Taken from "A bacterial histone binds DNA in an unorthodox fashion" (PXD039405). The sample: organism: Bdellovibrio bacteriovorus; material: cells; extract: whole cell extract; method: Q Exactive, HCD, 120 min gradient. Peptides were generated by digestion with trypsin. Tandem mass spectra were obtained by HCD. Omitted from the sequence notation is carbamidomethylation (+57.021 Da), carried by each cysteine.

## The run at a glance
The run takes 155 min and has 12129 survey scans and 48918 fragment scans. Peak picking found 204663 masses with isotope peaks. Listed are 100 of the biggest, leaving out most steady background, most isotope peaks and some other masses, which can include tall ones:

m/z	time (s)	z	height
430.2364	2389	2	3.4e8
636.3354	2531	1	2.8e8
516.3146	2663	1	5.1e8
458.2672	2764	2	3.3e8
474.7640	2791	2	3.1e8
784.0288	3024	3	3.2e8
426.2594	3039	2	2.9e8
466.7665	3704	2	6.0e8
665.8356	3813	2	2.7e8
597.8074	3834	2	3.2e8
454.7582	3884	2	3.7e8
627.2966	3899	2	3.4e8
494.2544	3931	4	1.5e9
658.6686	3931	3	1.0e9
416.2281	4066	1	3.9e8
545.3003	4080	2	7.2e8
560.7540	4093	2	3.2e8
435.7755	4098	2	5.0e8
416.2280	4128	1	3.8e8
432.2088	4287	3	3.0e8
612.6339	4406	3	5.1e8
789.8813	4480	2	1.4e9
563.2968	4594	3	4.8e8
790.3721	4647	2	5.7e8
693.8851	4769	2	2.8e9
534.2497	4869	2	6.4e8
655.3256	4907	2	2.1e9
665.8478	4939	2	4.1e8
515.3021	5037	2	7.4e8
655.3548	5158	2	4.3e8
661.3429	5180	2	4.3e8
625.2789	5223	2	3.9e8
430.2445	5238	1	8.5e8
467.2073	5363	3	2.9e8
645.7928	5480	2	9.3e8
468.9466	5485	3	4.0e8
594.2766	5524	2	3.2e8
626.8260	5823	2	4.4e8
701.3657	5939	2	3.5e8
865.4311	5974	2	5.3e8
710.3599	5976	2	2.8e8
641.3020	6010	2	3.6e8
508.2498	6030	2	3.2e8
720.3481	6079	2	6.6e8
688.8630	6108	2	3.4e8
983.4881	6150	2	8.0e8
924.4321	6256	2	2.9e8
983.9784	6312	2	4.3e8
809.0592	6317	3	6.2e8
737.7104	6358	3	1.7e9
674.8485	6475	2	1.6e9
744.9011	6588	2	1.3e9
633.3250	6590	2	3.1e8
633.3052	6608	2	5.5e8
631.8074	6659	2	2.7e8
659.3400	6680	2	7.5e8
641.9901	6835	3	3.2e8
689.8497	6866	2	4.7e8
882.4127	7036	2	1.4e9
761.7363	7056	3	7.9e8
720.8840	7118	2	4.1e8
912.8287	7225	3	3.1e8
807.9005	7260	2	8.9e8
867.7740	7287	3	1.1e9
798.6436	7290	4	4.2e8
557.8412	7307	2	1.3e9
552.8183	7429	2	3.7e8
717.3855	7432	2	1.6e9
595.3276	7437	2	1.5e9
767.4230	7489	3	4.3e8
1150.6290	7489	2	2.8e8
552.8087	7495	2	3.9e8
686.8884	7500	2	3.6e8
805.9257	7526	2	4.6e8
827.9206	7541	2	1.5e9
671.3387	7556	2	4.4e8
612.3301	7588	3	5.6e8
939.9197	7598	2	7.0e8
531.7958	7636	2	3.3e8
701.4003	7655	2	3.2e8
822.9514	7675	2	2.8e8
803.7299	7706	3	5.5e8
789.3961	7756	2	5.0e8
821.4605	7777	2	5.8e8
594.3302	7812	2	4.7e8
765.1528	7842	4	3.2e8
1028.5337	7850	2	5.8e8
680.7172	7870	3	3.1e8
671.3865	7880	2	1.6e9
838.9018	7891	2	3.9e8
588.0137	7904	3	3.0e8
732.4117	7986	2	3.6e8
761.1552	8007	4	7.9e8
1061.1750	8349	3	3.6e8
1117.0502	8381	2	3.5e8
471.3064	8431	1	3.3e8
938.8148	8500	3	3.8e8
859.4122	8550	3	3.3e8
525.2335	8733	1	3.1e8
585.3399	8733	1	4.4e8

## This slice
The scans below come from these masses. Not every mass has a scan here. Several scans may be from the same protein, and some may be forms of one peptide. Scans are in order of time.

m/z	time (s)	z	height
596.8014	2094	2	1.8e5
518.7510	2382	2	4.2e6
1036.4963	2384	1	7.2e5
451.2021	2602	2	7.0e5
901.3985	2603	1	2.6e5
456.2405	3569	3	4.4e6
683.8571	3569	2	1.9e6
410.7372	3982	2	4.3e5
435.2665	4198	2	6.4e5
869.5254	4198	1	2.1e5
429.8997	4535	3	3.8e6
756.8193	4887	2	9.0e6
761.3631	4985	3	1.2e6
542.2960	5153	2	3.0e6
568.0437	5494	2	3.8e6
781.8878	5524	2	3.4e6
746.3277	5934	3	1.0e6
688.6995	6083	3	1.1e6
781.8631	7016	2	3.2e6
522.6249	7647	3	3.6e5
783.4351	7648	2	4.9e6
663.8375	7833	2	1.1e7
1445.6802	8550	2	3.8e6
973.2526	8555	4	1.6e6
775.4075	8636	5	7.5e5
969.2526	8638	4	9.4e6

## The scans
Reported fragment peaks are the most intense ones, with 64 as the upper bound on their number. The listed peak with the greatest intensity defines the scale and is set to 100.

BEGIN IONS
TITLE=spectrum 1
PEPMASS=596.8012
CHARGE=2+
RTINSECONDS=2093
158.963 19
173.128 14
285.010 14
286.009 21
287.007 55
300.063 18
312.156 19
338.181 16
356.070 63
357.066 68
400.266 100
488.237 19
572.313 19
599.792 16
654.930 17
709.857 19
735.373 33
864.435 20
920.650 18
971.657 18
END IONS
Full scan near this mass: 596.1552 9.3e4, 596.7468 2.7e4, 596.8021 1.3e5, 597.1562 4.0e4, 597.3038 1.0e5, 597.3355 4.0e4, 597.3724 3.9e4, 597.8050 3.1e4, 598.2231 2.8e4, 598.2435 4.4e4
Fragment assignments:
y3: 400.266
y5: 572.313
y6: 735.373
y8-NH3²⁺: 488.237
b3-H2O: 312.156
a2: 173.128
Leading candidate: VTEQYGDPKR [fairly high]

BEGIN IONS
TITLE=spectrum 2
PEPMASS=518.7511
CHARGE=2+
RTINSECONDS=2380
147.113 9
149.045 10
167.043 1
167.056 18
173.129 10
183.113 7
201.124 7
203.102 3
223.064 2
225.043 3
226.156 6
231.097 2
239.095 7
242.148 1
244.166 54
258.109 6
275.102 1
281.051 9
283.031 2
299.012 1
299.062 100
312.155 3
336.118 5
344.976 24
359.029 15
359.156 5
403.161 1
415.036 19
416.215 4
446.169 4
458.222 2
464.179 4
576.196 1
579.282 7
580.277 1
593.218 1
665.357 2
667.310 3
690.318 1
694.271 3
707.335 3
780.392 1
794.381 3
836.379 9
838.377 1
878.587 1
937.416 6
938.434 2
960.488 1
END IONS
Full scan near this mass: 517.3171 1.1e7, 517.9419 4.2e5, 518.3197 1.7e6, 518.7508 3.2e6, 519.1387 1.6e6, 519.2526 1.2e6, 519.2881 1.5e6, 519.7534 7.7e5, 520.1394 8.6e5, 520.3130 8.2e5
Against scan 1, the neutral mass is about 156.10 Da lighter. Moved by the same mass: that scan's y3 to 244.166 (y2 here), y5 to 416.215 (y4 here), y6 to 579.282 (y5 here).
Fragment assignments:
y1: 147.113
y2: 244.166
y4: 416.215
y5: 579.282
y6: 707.335
y7: 836.379
y8: 937.416
b2: 201.124
b4: 458.222
y2-H2O: 226.156
y6-NH3: 690.318
b2-H2O: 183.113
b3-H2O: 312.155
a2: 173.129
internal-YGD: 336.118
internal-TEQ: 359.156
internal-QYGD: 464.179
Leading candidate: VTEQYGDPK [high]

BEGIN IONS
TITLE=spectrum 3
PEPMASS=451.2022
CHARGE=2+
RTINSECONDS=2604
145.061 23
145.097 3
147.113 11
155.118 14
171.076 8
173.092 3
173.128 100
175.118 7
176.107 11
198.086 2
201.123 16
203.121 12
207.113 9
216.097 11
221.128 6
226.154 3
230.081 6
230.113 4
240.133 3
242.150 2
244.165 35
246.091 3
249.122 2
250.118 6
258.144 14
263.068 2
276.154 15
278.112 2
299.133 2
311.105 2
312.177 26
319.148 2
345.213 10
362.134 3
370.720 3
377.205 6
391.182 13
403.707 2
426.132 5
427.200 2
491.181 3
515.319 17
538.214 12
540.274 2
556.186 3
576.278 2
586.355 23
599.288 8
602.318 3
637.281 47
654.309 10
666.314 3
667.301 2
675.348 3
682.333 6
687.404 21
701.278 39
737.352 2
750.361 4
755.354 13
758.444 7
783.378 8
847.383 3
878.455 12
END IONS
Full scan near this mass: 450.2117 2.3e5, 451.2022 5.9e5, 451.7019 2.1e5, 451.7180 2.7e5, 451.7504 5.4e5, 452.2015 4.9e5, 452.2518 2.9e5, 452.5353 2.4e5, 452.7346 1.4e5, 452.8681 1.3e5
Fragment assignments:
y1: 147.113
y2: 276.154
y3: 391.182
y4: 538.214
y5: 701.278
b2: 201.123
y2-H2O: 258.144
y5-CH4SO: 637.281
y6-CH4SO: 750.361
a2: 173.128
internal-YM[Oxidation]D: 426.132
Leading candidate: SLYM[Oxidation]DEK [high]

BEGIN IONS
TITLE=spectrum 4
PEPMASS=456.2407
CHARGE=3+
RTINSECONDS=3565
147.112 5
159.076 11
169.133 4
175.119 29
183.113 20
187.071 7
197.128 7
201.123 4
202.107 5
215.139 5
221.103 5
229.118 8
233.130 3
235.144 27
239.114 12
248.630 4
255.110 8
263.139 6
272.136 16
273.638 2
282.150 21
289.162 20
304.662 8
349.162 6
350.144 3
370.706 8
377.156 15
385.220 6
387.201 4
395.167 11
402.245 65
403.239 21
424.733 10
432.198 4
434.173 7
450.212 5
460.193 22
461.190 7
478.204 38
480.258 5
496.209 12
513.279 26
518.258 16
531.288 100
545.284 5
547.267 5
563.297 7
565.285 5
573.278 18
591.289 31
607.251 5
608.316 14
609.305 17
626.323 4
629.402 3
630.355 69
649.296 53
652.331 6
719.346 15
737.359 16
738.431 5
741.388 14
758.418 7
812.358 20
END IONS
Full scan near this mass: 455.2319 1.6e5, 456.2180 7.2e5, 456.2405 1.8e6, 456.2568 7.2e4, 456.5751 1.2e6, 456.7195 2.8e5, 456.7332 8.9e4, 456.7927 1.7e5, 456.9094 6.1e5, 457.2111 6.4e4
Fragment assignments:
y1: 175.119
y2: 289.162
y3: 402.245
y4: 531.288
y5: 630.355
y6: 758.418
b3: 395.167
b5: 609.305
b6: 737.359
y2-NH3: 272.136
y3-NH3: 385.220
y4-H2O: 513.279
y6-NH3: 741.388
y6-H2O²⁺: 370.706
b3-H2O: 377.156
b4-H2O: 478.204
b5-H2O: 591.289
b6-H2O: 719.346
internal-TL-H2O: 197.128
internal-VE-CO: 201.123
internal-TL: 215.139
internal-HT-H2O: 221.103
internal-VE: 229.118
internal-HT: 239.114
internal-QHTL: 480.258
Leading candidate: EQHTLQVELNR [high]

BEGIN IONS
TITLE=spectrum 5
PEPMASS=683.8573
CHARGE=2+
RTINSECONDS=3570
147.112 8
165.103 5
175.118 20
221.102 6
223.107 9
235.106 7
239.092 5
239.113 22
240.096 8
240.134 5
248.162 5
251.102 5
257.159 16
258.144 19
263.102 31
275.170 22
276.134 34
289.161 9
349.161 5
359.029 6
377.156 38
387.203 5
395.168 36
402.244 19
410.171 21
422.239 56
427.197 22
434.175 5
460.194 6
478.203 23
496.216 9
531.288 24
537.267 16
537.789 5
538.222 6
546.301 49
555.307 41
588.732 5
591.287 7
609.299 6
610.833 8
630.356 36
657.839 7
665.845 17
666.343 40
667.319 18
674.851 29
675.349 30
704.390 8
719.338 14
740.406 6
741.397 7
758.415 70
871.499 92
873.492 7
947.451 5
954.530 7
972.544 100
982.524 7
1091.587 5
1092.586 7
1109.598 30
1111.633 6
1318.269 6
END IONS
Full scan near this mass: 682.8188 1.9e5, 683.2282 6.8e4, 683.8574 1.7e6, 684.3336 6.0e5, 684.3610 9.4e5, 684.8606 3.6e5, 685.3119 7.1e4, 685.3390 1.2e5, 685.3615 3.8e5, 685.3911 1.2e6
Same neutral mass as scan 4, at another charge and at about the same time. Shared peaks include scan 4's b3, b5, y1, y2, y3, y4, y5 and y6.
Fragment assignments:
y1: 175.118
y2: 289.161
y3: 402.244
y4: 531.288
y5: 630.356
y6: 758.415
y7: 871.499
y8: 972.544
y9: 1109.598
y9²⁺: 555.307
b3: 395.168
b4: 496.216
b5: 609.299
y6-H2O: 740.406
y6-NH3: 741.397
y8-H2O: 954.530
y9-H2O: 1091.587
y9-NH3: 1092.586
y9-H2O²⁺: 546.301
b2-H2O: 240.096
b3-H2O: 377.156
b4-H2O: 478.203
b5-H2O: 591.287
b6-H2O: 719.338
b8-H2O: 947.451
parent-H2O²⁺: 674.851
parent-NH3²⁺: 675.349
internal-HT-H2O: 221.102
internal-HT: 239.113
Leading candidate: EQHTLQVELNR [high]

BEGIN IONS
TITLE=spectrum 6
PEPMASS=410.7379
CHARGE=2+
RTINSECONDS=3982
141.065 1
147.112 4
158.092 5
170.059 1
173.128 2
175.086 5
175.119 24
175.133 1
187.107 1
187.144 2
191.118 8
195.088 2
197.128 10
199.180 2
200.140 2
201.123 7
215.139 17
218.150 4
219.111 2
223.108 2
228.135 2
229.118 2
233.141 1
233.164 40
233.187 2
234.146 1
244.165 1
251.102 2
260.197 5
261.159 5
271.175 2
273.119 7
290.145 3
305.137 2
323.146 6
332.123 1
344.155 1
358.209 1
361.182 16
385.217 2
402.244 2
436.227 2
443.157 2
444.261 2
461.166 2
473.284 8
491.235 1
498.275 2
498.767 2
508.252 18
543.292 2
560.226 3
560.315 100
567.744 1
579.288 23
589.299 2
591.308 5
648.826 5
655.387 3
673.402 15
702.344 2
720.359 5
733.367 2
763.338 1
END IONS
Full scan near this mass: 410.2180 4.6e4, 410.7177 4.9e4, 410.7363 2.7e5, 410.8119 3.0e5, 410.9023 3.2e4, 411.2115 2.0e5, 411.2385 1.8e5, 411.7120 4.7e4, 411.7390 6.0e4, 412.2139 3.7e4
Fragment assignments:
y1: 175.119
y3: 402.244
y4: 473.284
y5: 560.315
y6: 673.402
b2: 261.159
y1-NH3: 158.092
y2-NH3: 271.175
y3-NH3: 385.217
y5-NH3: 543.292
y6-H2O: 655.387
a2: 233.164
internal-LS-CO: 173.128
internal-NI-CO: 200.140
internal-LS: 201.123
internal-NI: 228.135
internal-SAN: 273.119
Leading candidate: FLSANIR [high]

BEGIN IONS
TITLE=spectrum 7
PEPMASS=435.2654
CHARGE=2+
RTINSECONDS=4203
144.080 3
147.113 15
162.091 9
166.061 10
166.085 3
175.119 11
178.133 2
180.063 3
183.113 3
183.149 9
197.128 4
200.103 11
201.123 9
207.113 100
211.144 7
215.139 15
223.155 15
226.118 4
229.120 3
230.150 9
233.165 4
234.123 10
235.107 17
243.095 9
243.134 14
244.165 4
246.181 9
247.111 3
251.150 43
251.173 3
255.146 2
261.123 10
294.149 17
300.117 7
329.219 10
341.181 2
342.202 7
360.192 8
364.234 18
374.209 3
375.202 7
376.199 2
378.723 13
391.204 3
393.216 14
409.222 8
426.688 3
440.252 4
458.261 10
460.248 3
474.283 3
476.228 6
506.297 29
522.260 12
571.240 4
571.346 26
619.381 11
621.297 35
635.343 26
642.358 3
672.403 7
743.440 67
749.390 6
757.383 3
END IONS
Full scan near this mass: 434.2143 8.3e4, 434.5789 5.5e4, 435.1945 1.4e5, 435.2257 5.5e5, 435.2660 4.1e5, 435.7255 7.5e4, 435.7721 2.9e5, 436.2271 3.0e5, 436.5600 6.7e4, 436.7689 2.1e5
Fragment assignments:
y1: 147.113
y2: 246.181
y4: 506.297
y5: 619.381
y6²⁺: 378.723
b2: 251.150
b3: 364.234
a2: 223.155
internal-PYV: 360.192
internal-IPY: 374.209
Leading candidate: LHIPYVK [high]

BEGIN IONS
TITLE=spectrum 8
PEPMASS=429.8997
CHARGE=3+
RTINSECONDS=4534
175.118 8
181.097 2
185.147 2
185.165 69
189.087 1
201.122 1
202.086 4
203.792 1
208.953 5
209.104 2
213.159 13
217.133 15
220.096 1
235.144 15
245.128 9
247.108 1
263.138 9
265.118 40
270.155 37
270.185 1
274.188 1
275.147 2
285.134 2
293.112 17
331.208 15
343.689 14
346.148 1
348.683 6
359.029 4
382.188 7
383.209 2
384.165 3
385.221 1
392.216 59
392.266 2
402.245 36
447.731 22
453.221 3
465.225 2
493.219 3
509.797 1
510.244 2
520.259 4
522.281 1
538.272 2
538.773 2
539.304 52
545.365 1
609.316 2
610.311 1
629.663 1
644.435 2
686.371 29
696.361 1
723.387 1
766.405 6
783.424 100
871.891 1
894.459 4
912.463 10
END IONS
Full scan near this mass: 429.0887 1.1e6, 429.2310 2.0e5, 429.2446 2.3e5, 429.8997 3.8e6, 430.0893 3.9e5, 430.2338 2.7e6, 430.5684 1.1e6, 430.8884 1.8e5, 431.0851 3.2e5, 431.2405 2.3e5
Fragment assignments:
y1: 175.118
y2: 274.188
y3: 331.208
y4: 402.245
y5: 539.304
y5²⁺: 270.155
y6: 686.371
y6²⁺: 343.689
y7: 783.424
y7²⁺: 392.216
y8: 912.463
y9²⁺: 538.272
b2: 213.159
y4-NH3: 385.221
y5-NH3: 522.281
y7-NH3: 766.405
y8-H2O: 894.459
y8-H2O²⁺: 447.731
a2: 185.165
internal-HA: 209.104
internal-PF-CO: 217.133
internal-VY-CO: 235.144
internal-PF: 245.128
internal-VY: 263.138
internal-YE-CO: 265.118
internal-FH: 285.134
internal-YE: 293.112
internal-PFH: 382.188
internal-PFHA: 453.221
internal-PFHAG: 510.244
internal-PFHAGV: 609.316
y9²⁺ isotope: 538.773
Leading candidate: LVYEPFHAGVR [high]

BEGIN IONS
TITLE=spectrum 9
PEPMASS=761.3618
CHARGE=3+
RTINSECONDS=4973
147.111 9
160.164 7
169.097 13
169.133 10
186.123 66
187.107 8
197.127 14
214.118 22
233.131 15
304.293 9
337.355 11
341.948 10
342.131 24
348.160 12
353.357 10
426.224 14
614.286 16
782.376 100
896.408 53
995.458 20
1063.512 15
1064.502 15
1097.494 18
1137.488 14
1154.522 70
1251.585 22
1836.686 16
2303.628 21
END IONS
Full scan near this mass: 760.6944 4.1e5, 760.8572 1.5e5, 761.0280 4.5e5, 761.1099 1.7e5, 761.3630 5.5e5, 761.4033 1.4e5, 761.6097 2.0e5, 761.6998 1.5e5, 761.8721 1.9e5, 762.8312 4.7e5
Fragment assignments:
y3: 426.224
y5: 614.286
y7: 782.376
y8: 896.408
y10: 1097.494
y11: 1154.522
b2: 197.127
y11-NH3: 1137.488
b10-H2O: 995.458
a2: 169.133
internal-PA: 169.097
internal-SV: 187.107
internal-PED: 342.131
Leading candidate: VPEDVDATSVIGNSNPAGMHNR via the M+2 peak [fairly high]

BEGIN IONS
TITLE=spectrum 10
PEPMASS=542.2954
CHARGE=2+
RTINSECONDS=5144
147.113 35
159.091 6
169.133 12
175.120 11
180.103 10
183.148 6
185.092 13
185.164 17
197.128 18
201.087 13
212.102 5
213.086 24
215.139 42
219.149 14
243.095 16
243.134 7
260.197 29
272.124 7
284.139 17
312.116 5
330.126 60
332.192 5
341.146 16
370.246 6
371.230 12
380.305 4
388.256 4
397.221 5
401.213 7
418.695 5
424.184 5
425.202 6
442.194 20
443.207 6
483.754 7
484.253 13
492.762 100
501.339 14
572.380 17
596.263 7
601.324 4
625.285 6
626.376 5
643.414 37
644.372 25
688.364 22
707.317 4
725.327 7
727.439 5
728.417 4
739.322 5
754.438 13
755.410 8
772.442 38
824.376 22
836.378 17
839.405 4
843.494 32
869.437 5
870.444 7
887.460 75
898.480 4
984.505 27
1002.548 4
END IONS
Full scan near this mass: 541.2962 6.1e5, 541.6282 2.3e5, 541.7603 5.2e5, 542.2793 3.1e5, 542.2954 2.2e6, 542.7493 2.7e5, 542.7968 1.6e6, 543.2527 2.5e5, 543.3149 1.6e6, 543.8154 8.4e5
Fragment assignments:
y1: 147.113
y2: 260.197
y5: 644.372
y6: 772.442
y7: 887.460
y8: 984.505
y8²⁺: 492.762
b2: 197.128
y6-NH3: 755.410
y7-NH3: 870.444
y8-H2O²⁺: 483.754
y8-NH3²⁺: 484.253
a2: 169.133
internal-PD-CO: 185.092
internal-PD: 213.086
internal-PW: 284.139
internal-PDQ: 341.146
internal-PWL: 397.221
internal-PDQT: 442.194
internal-PDQTPW: 725.327
imm W: 159.091
Leading candidate: VPDQTPWLK [high]

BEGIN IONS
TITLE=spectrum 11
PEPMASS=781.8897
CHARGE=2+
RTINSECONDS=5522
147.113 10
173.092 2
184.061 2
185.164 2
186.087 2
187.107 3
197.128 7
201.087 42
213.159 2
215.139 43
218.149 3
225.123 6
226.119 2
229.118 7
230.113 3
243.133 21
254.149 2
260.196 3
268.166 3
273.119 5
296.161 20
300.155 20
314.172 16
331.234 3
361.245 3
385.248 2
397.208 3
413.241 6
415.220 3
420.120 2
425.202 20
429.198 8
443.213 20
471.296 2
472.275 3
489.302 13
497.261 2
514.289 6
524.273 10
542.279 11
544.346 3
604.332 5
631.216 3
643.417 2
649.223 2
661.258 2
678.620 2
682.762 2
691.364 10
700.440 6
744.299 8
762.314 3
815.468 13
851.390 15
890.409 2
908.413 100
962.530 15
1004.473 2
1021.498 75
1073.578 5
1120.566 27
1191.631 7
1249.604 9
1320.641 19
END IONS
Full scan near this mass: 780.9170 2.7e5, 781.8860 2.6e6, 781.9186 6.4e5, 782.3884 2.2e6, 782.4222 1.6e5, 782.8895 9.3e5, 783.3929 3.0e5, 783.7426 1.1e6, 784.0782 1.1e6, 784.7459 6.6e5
Fragment assignments:
y1: 147.113
y2: 260.196
y3: 361.245
y4: 489.302
y5: 604.332
y6: 691.364
y7: 851.390
y8: 908.413
y9: 1021.498
y10: 1120.566
y11: 1249.604
y12: 1320.641
b2: 243.133
b3: 314.172
b4: 443.213
b5: 542.279
y4-H2O: 471.296
y4-NH3: 472.275
y8-H2O: 890.409
y9-NH3: 1004.473
b2-H2O: 225.123
b3-H2O: 296.161
b4-H2O: 425.202
b5-H2O: 524.273
a2: 215.139
a4: 415.220
a5: 514.289
internal-AE-CO: 173.092
internal-VL-CO: 185.164
internal-AE: 201.087
internal-VL: 213.159
internal-EV: 229.118
internal-QT: 230.113
internal-AEV: 300.155
internal-IAEV: 413.241
internal-GCSD: 420.120
Leading candidate: EIAEVLGCSDQTIK [high]

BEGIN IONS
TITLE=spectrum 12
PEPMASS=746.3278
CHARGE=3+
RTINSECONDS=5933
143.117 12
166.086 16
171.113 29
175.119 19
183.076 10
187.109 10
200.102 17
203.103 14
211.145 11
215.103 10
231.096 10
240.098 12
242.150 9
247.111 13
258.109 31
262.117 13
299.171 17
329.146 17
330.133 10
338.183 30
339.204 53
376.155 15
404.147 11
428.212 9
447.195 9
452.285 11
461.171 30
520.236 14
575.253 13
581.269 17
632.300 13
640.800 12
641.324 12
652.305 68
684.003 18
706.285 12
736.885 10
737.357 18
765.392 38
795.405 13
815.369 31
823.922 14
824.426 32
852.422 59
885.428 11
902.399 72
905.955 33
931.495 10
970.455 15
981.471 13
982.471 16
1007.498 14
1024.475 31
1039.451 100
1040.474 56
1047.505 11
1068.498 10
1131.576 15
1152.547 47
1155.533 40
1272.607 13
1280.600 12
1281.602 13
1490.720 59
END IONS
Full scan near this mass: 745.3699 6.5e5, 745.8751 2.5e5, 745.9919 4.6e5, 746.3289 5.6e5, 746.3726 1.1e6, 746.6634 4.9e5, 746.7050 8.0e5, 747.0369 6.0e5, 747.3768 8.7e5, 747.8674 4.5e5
Fragment assignments: no assignments
Leading candidate: no confident match
Seems to contain ions of: VAQEYGVPLQLHSGSGFYER [z=3] - b2 171.113, y1 175.119, b3 299.171, b4 428.212, y7 815.369, y8 902.399, y10 1152.547, y11 1280.600

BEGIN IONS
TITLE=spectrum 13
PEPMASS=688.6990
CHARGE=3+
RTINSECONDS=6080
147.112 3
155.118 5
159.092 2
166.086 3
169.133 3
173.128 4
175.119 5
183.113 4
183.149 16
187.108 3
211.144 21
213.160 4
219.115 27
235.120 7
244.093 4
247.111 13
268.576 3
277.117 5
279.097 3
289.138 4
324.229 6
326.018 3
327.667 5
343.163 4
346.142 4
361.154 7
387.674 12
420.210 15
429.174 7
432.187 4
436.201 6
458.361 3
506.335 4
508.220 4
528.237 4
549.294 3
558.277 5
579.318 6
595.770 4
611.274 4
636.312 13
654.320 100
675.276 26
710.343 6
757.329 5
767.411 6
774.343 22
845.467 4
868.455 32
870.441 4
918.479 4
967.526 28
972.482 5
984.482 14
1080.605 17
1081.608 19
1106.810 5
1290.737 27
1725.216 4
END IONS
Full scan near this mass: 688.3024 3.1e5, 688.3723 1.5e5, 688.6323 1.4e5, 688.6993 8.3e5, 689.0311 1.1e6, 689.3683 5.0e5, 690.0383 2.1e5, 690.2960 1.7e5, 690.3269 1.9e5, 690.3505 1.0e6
Fragment assignments:
y1: 147.112
y4: 420.210
y6: 654.320
y6²⁺: 327.667
y7: 767.411
y8: 868.455
y9: 967.526
y10: 1080.605
y12: 1290.737
b2: 247.111
b3: 361.154
b4: 432.187
b6: 675.276
b7: 774.343
b9: 984.482
y6-H2O: 636.312
b2-CH4SO: 183.113
b6-CH4SO: 611.274
b7-CH4SO: 710.343
b7-NH3: 757.329
a2: 219.115
internal-PL-CO: 183.149
internal-PL: 211.144
internal-IV: 213.160
internal-PH: 235.120
internal-NE: 244.093
internal-PLI: 324.229
internal-NEV: 343.163
internal-NANE: 429.174
y10 isotope: 1081.608
Leading candidate: M[Oxidation]VNANEVPLIVTIPHSGEK [high]

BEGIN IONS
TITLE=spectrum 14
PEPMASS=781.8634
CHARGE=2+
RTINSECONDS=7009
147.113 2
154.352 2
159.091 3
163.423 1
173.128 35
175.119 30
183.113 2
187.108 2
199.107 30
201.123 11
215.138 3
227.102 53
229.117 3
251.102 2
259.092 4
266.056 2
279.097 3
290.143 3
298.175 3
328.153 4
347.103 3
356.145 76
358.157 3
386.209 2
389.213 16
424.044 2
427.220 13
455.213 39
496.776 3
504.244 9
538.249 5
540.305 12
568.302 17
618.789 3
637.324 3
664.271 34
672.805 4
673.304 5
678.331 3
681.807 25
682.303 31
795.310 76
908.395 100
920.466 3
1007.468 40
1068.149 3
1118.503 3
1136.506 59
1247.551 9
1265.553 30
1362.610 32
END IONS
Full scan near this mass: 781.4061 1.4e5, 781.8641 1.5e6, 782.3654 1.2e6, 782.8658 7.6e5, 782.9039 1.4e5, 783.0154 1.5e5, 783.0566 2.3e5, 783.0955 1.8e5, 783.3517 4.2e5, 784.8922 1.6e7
Fragment assignments:
y1: 175.119
y2: 290.143
y3: 389.213
y4: 504.244
y5: 664.271
y6: 795.310
y7: 908.395
y8: 1007.468
y9: 1136.506
y10: 1265.553
y11: 1362.610
y11²⁺: 681.807
b2: 201.123
b3: 298.175
b4: 427.220
y9-H2O: 1118.503
y10-H2O: 1247.551
y11-H2O²⁺: 672.805
b2-H2O: 183.113
b5-H2O: 538.249
b6-H2O: 637.324
a2: 173.128
internal-PE-CO: 199.107
internal-PE: 227.102
internal-EV: 229.117
internal-EE: 259.092
internal-PEE: 356.145
internal-PEEV: 455.213
y11-H2O²⁺ isotope: 673.304
y11²⁺ isotope: 682.303
Leading candidate: SLPEEVLMCDVDR [high]

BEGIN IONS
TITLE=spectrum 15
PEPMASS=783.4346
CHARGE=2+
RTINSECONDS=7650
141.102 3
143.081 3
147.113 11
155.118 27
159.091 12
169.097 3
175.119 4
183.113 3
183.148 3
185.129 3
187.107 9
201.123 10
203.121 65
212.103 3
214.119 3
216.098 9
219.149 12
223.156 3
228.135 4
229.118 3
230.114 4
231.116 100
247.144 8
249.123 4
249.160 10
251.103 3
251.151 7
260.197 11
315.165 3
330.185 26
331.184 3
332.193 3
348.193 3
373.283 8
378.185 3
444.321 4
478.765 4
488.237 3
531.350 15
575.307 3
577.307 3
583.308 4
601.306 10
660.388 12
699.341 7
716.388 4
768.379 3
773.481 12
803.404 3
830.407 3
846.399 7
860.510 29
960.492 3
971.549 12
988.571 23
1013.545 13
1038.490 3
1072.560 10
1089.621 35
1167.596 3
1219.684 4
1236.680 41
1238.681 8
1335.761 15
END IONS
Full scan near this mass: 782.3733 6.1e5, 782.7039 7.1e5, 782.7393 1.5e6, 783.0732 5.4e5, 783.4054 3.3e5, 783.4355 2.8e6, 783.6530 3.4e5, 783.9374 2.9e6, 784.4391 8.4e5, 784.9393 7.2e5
Fragment assignments:
y1: 147.113
y2: 260.197
y3: 373.283
y4: 444.321
y5: 531.350
y6: 660.388
y7: 773.481
y8: 860.510
y9: 988.571
y10: 1089.621
y11: 1236.680
y12: 1335.761
b2: 231.116
b3: 330.185
y9-NH3: 971.549
a2: 203.121
internal-SL-H2O: 183.113
internal-AI: 185.129
internal-SL: 201.123
internal-TQ-H2O: 212.103
internal-QS: 216.098
internal-VF-CO: 219.149
internal-TQ: 230.114
internal-VF: 247.144
internal-FT: 249.123
internal-VFT: 348.193
internal-MVF: 378.185
Leading candidate: VMVFTQSLESAILK [high]

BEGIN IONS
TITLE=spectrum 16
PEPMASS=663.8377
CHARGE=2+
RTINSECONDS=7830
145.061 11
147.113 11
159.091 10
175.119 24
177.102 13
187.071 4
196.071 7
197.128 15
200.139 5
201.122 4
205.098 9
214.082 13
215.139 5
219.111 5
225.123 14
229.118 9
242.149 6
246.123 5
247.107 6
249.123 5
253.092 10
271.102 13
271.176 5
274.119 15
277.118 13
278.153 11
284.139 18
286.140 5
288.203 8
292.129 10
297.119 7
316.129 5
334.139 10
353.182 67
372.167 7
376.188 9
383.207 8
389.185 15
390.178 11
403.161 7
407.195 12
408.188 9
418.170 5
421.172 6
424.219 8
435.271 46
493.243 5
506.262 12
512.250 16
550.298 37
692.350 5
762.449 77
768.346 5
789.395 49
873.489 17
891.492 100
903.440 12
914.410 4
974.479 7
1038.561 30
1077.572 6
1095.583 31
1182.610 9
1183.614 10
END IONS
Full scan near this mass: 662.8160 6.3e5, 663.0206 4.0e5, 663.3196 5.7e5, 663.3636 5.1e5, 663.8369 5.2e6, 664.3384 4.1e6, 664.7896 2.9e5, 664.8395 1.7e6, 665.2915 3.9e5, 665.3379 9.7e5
Fragment assignments:
y1: 175.119
y2: 288.203
y3: 435.271
y4: 550.298
y6: 762.449
y7: 891.492
y8: 1038.561
y9: 1095.583
y10: 1182.610
b2: 145.061
y2-NH3: 271.176
y7-H2O: 873.489
y9-H2O: 1077.572
b3-H2O: 214.082
b4-H2O: 271.102
b5-H2O: 418.170
internal-GF-CO: 177.102
internal-EV-CO: 201.122
internal-GF: 205.098
internal-EV: 229.118
internal-FE-CO: 249.123
internal-SGF-H2O: 274.119
internal-FE: 277.118
internal-SGF: 292.129
internal-GFE-H2O: 316.129
internal-GFE: 334.139
internal-FEV: 376.188
internal-SGFE: 421.172
y10 isotope: 1183.614
Leading candidate: GSSGFEVLDFIR [high]

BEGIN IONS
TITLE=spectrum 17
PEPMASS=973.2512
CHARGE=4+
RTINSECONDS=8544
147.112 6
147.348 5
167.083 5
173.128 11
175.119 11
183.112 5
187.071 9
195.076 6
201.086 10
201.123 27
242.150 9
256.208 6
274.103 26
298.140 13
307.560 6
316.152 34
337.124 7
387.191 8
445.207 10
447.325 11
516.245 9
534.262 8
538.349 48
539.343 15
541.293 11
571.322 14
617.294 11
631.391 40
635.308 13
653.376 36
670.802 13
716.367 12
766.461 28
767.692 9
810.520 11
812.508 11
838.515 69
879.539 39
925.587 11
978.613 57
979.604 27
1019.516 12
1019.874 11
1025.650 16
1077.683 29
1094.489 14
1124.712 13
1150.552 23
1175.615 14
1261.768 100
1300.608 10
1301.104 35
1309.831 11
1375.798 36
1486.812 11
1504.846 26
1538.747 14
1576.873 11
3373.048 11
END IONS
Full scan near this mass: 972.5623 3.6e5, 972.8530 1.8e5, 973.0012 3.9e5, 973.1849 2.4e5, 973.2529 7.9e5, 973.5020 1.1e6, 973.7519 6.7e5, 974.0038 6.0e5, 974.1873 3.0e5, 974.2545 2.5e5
Fragment assignments:
y1: 175.119
y4: 538.349
y5: 653.376
y6: 766.461
y7: 879.539
y8: 978.613
y9: 1077.683
y9²⁺: 539.343
y11: 1261.768
y11²⁺: 631.391
y12: 1375.798
y13: 1504.846
b2: 201.123
b3: 316.152
b4: 387.191
b5: 534.262
b6: 635.308
b10: 1019.516
y13-H2O: 1486.812
b2-H2O: 183.112
b3-H2O: 298.140
b5-H2O: 516.245
b6-H2O: 617.294
b7-H2O: 716.367
a2: 173.128
internal-DA: 187.071
internal-EA: 201.086
internal-LQ: 242.150
internal-SDA: 274.103
Leading candidate: LSDAFTVVGEAEDAAHALQM[Oxidation]IQAENPSVVLLDHLLR via the M+1 peak [fairly high]

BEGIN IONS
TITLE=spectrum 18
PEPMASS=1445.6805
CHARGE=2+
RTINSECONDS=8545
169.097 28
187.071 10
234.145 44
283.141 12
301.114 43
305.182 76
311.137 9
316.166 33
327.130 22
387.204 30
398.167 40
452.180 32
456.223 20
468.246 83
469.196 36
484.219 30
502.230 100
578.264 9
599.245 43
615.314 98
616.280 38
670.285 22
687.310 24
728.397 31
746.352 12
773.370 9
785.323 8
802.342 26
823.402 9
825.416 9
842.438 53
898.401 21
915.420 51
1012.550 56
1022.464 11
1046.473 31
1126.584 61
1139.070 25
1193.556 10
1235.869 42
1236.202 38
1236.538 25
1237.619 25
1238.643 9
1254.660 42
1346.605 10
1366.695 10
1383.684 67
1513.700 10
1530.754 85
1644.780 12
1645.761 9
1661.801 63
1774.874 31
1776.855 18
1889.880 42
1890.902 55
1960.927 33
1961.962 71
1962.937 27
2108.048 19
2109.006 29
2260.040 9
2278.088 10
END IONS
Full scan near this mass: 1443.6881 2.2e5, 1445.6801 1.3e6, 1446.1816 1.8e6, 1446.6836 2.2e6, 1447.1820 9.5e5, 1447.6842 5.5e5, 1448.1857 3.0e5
Fragment assignments: no assignments
Leading candidate: no confident match

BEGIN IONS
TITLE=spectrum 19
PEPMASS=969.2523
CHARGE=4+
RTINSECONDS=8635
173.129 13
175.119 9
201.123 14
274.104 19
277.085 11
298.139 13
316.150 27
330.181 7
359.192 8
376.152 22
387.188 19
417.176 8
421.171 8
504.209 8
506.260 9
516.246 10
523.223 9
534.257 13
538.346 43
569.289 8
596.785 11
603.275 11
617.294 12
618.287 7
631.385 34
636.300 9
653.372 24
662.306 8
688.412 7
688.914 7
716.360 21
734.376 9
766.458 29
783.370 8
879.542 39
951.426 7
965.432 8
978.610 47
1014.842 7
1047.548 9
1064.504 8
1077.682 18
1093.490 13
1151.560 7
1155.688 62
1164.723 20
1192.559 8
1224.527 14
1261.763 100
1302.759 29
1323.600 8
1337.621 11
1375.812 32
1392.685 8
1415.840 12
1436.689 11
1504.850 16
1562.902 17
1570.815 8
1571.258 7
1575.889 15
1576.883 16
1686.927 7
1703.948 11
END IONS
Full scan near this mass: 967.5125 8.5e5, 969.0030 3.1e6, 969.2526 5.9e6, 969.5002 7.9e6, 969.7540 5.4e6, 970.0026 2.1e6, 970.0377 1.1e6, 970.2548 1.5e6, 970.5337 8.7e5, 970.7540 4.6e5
Fragment assignments:
y1: 175.119
y4: 538.346
y5: 653.372
y6: 766.458
y7: 879.542
y8: 978.610
y9: 1077.682
y11: 1261.763
y11²⁺: 631.385
y12: 1375.812
y12²⁺: 688.412
y13: 1504.850
y14: 1575.889
y15: 1703.948
b2: 201.123
b3: 316.150
b4: 387.188
b5: 534.257
b7: 734.376
y15-NH3: 1686.927
b3-H2O: 298.139
b5-H2O: 516.246
b6-H2O: 617.294
b7-H2O: 716.360
a2: 173.129
a4: 359.192
a5: 506.260
internal-SDA: 274.104
internal-SDAF: 421.171
y12²⁺ isotope: 688.914
y14 isotope: 1576.883
Leading candidate: LSDAFTVVGEAEDAAHALQMIQAENPSVVLLDHLLR via the M+1 peak [fairly high]

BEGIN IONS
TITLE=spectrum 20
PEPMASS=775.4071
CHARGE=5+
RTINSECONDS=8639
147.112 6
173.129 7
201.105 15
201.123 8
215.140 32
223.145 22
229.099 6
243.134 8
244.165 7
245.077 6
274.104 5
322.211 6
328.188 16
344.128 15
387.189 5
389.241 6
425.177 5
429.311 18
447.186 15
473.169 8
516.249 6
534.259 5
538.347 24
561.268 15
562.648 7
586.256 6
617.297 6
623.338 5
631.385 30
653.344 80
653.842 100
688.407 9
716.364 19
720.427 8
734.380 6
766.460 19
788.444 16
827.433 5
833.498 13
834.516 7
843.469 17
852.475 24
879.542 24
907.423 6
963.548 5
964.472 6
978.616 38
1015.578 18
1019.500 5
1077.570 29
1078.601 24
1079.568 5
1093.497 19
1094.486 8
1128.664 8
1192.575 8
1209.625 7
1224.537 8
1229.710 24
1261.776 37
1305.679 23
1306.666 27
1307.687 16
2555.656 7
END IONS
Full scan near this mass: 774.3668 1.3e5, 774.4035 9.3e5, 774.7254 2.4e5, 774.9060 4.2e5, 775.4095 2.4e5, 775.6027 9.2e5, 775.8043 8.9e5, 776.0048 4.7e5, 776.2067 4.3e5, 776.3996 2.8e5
Fragment assignments:
y4: 538.347
y6: 766.460
y7: 879.542
y8: 978.616
y11: 1261.776
y11²⁺: 631.385
y12²⁺: 688.407
y14²⁺: 788.444
y15²⁺: 852.475
b2: 201.123
b4: 387.189
b5: 534.259
b7: 734.380
b10: 1019.500
y15-H2O²⁺: 843.469
b5-H2O: 516.249
b6-H2O: 617.297
b7-H2O: 716.364
a2: 173.129
internal-SDA: 274.104
Leading candidate: LSDAFTVVGEAEDAAHALQMIQAENPSVVLLDHLLR [fairly high]
Likely interfering peptide: ELPMDEIFAILEK [z=2] - y1 147.112, b2 243.134, y3 389.241, b5 586.256, y6 720.427, y11 1305.679

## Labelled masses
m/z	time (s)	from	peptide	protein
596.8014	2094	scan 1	VTEQYGDPKR	Putative formiminoglutamase (Q6MMM4)
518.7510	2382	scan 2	VTEQYGDPK	Putative formiminoglutamase (Q6MMM4)
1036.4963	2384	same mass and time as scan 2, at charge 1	VTEQYGDPK	Putative formiminoglutamase (Q6MMM4)
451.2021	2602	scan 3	SLYM[Oxidation]DEK	Putative formiminoglutamase (Q6MMM4)
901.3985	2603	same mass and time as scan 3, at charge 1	SLYM[Oxidation]DEK	Putative formiminoglutamase (Q6MMM4)
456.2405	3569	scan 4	EQHTLQVELNR	Putative formiminoglutamase (Q6MMM4)
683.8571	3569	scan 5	EQHTLQVELNR	Putative formiminoglutamase (Q6MMM4)
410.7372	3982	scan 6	FLSANIR	Two-component response regulator (Q6ML78)
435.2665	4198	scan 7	LHIPYVK	Putative formiminoglutamase (Q6MMM4)
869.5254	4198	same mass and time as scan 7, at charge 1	LHIPYVK	Putative formiminoglutamase (Q6MMM4)
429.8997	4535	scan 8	LVYEPFHAGVR	Putative formiminoglutamase (Q6MMM4)
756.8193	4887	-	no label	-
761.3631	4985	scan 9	VPEDVDATSVIGNSNPAGMHNR via the M+2 peak	Putative formiminoglutamase (Q6MMM4)
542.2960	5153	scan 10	VPDQTPWLK	Putative formiminoglutamase (Q6MMM4)
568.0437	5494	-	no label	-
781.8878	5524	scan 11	EIAEVLGCSDQTIK	Two-component response regulator (Q6ML78)
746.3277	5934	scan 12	no label	-
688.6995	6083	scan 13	M[Oxidation]VNANEVPLIVTIPHSGEK	Putative formiminoglutamase (Q6MMM4)
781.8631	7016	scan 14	SLPEEVLMCDVDR	Putative formiminoglutamase (Q6MMM4)
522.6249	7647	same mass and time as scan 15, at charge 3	VMVFTQSLESAILK	Two-component response regulator (Q6ML78)
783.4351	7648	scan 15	VMVFTQSLESAILK	Two-component response regulator (Q6ML78)
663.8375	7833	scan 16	GSSGFEVLDFIR	Two-component response regulator (Q6ML78)
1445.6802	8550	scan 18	no label	-
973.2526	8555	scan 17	LSDAFTVVGEAEDAAHALQM[Oxidation]IQAENPSVVLLDHLLR via the M+1 peak	Two-component response regulator (Q6ML78)
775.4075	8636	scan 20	LSDAFTVVGEAEDAAHALQMIQAENPSVVLLDHLLR	Two-component response regulator (Q6ML78)
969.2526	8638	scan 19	LSDAFTVVGEAEDAAHALQMIQAENPSVVLLDHLLR via the M+1 peak	Two-component response regulator (Q6ML78)

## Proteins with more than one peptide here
- Scans 1, 2, 3, 4, 5, 7, 8, 9, 10, 13 and 14: 10 peptides of Putative formiminoglutamase (Bd1603, Q6MMM4). These scans cover residues 15-55, 68-74, 87-108, 137-147 and 227-254 of its 285 residues.
- Scans 6, 11, 15, 16, 17, 19 and 20: 5 peptides of Two-component response regulator (Bd2139, Q6ML78). These scans cover residues 26-73, 81-94, 127-133 and 163-176 of its 204 residues.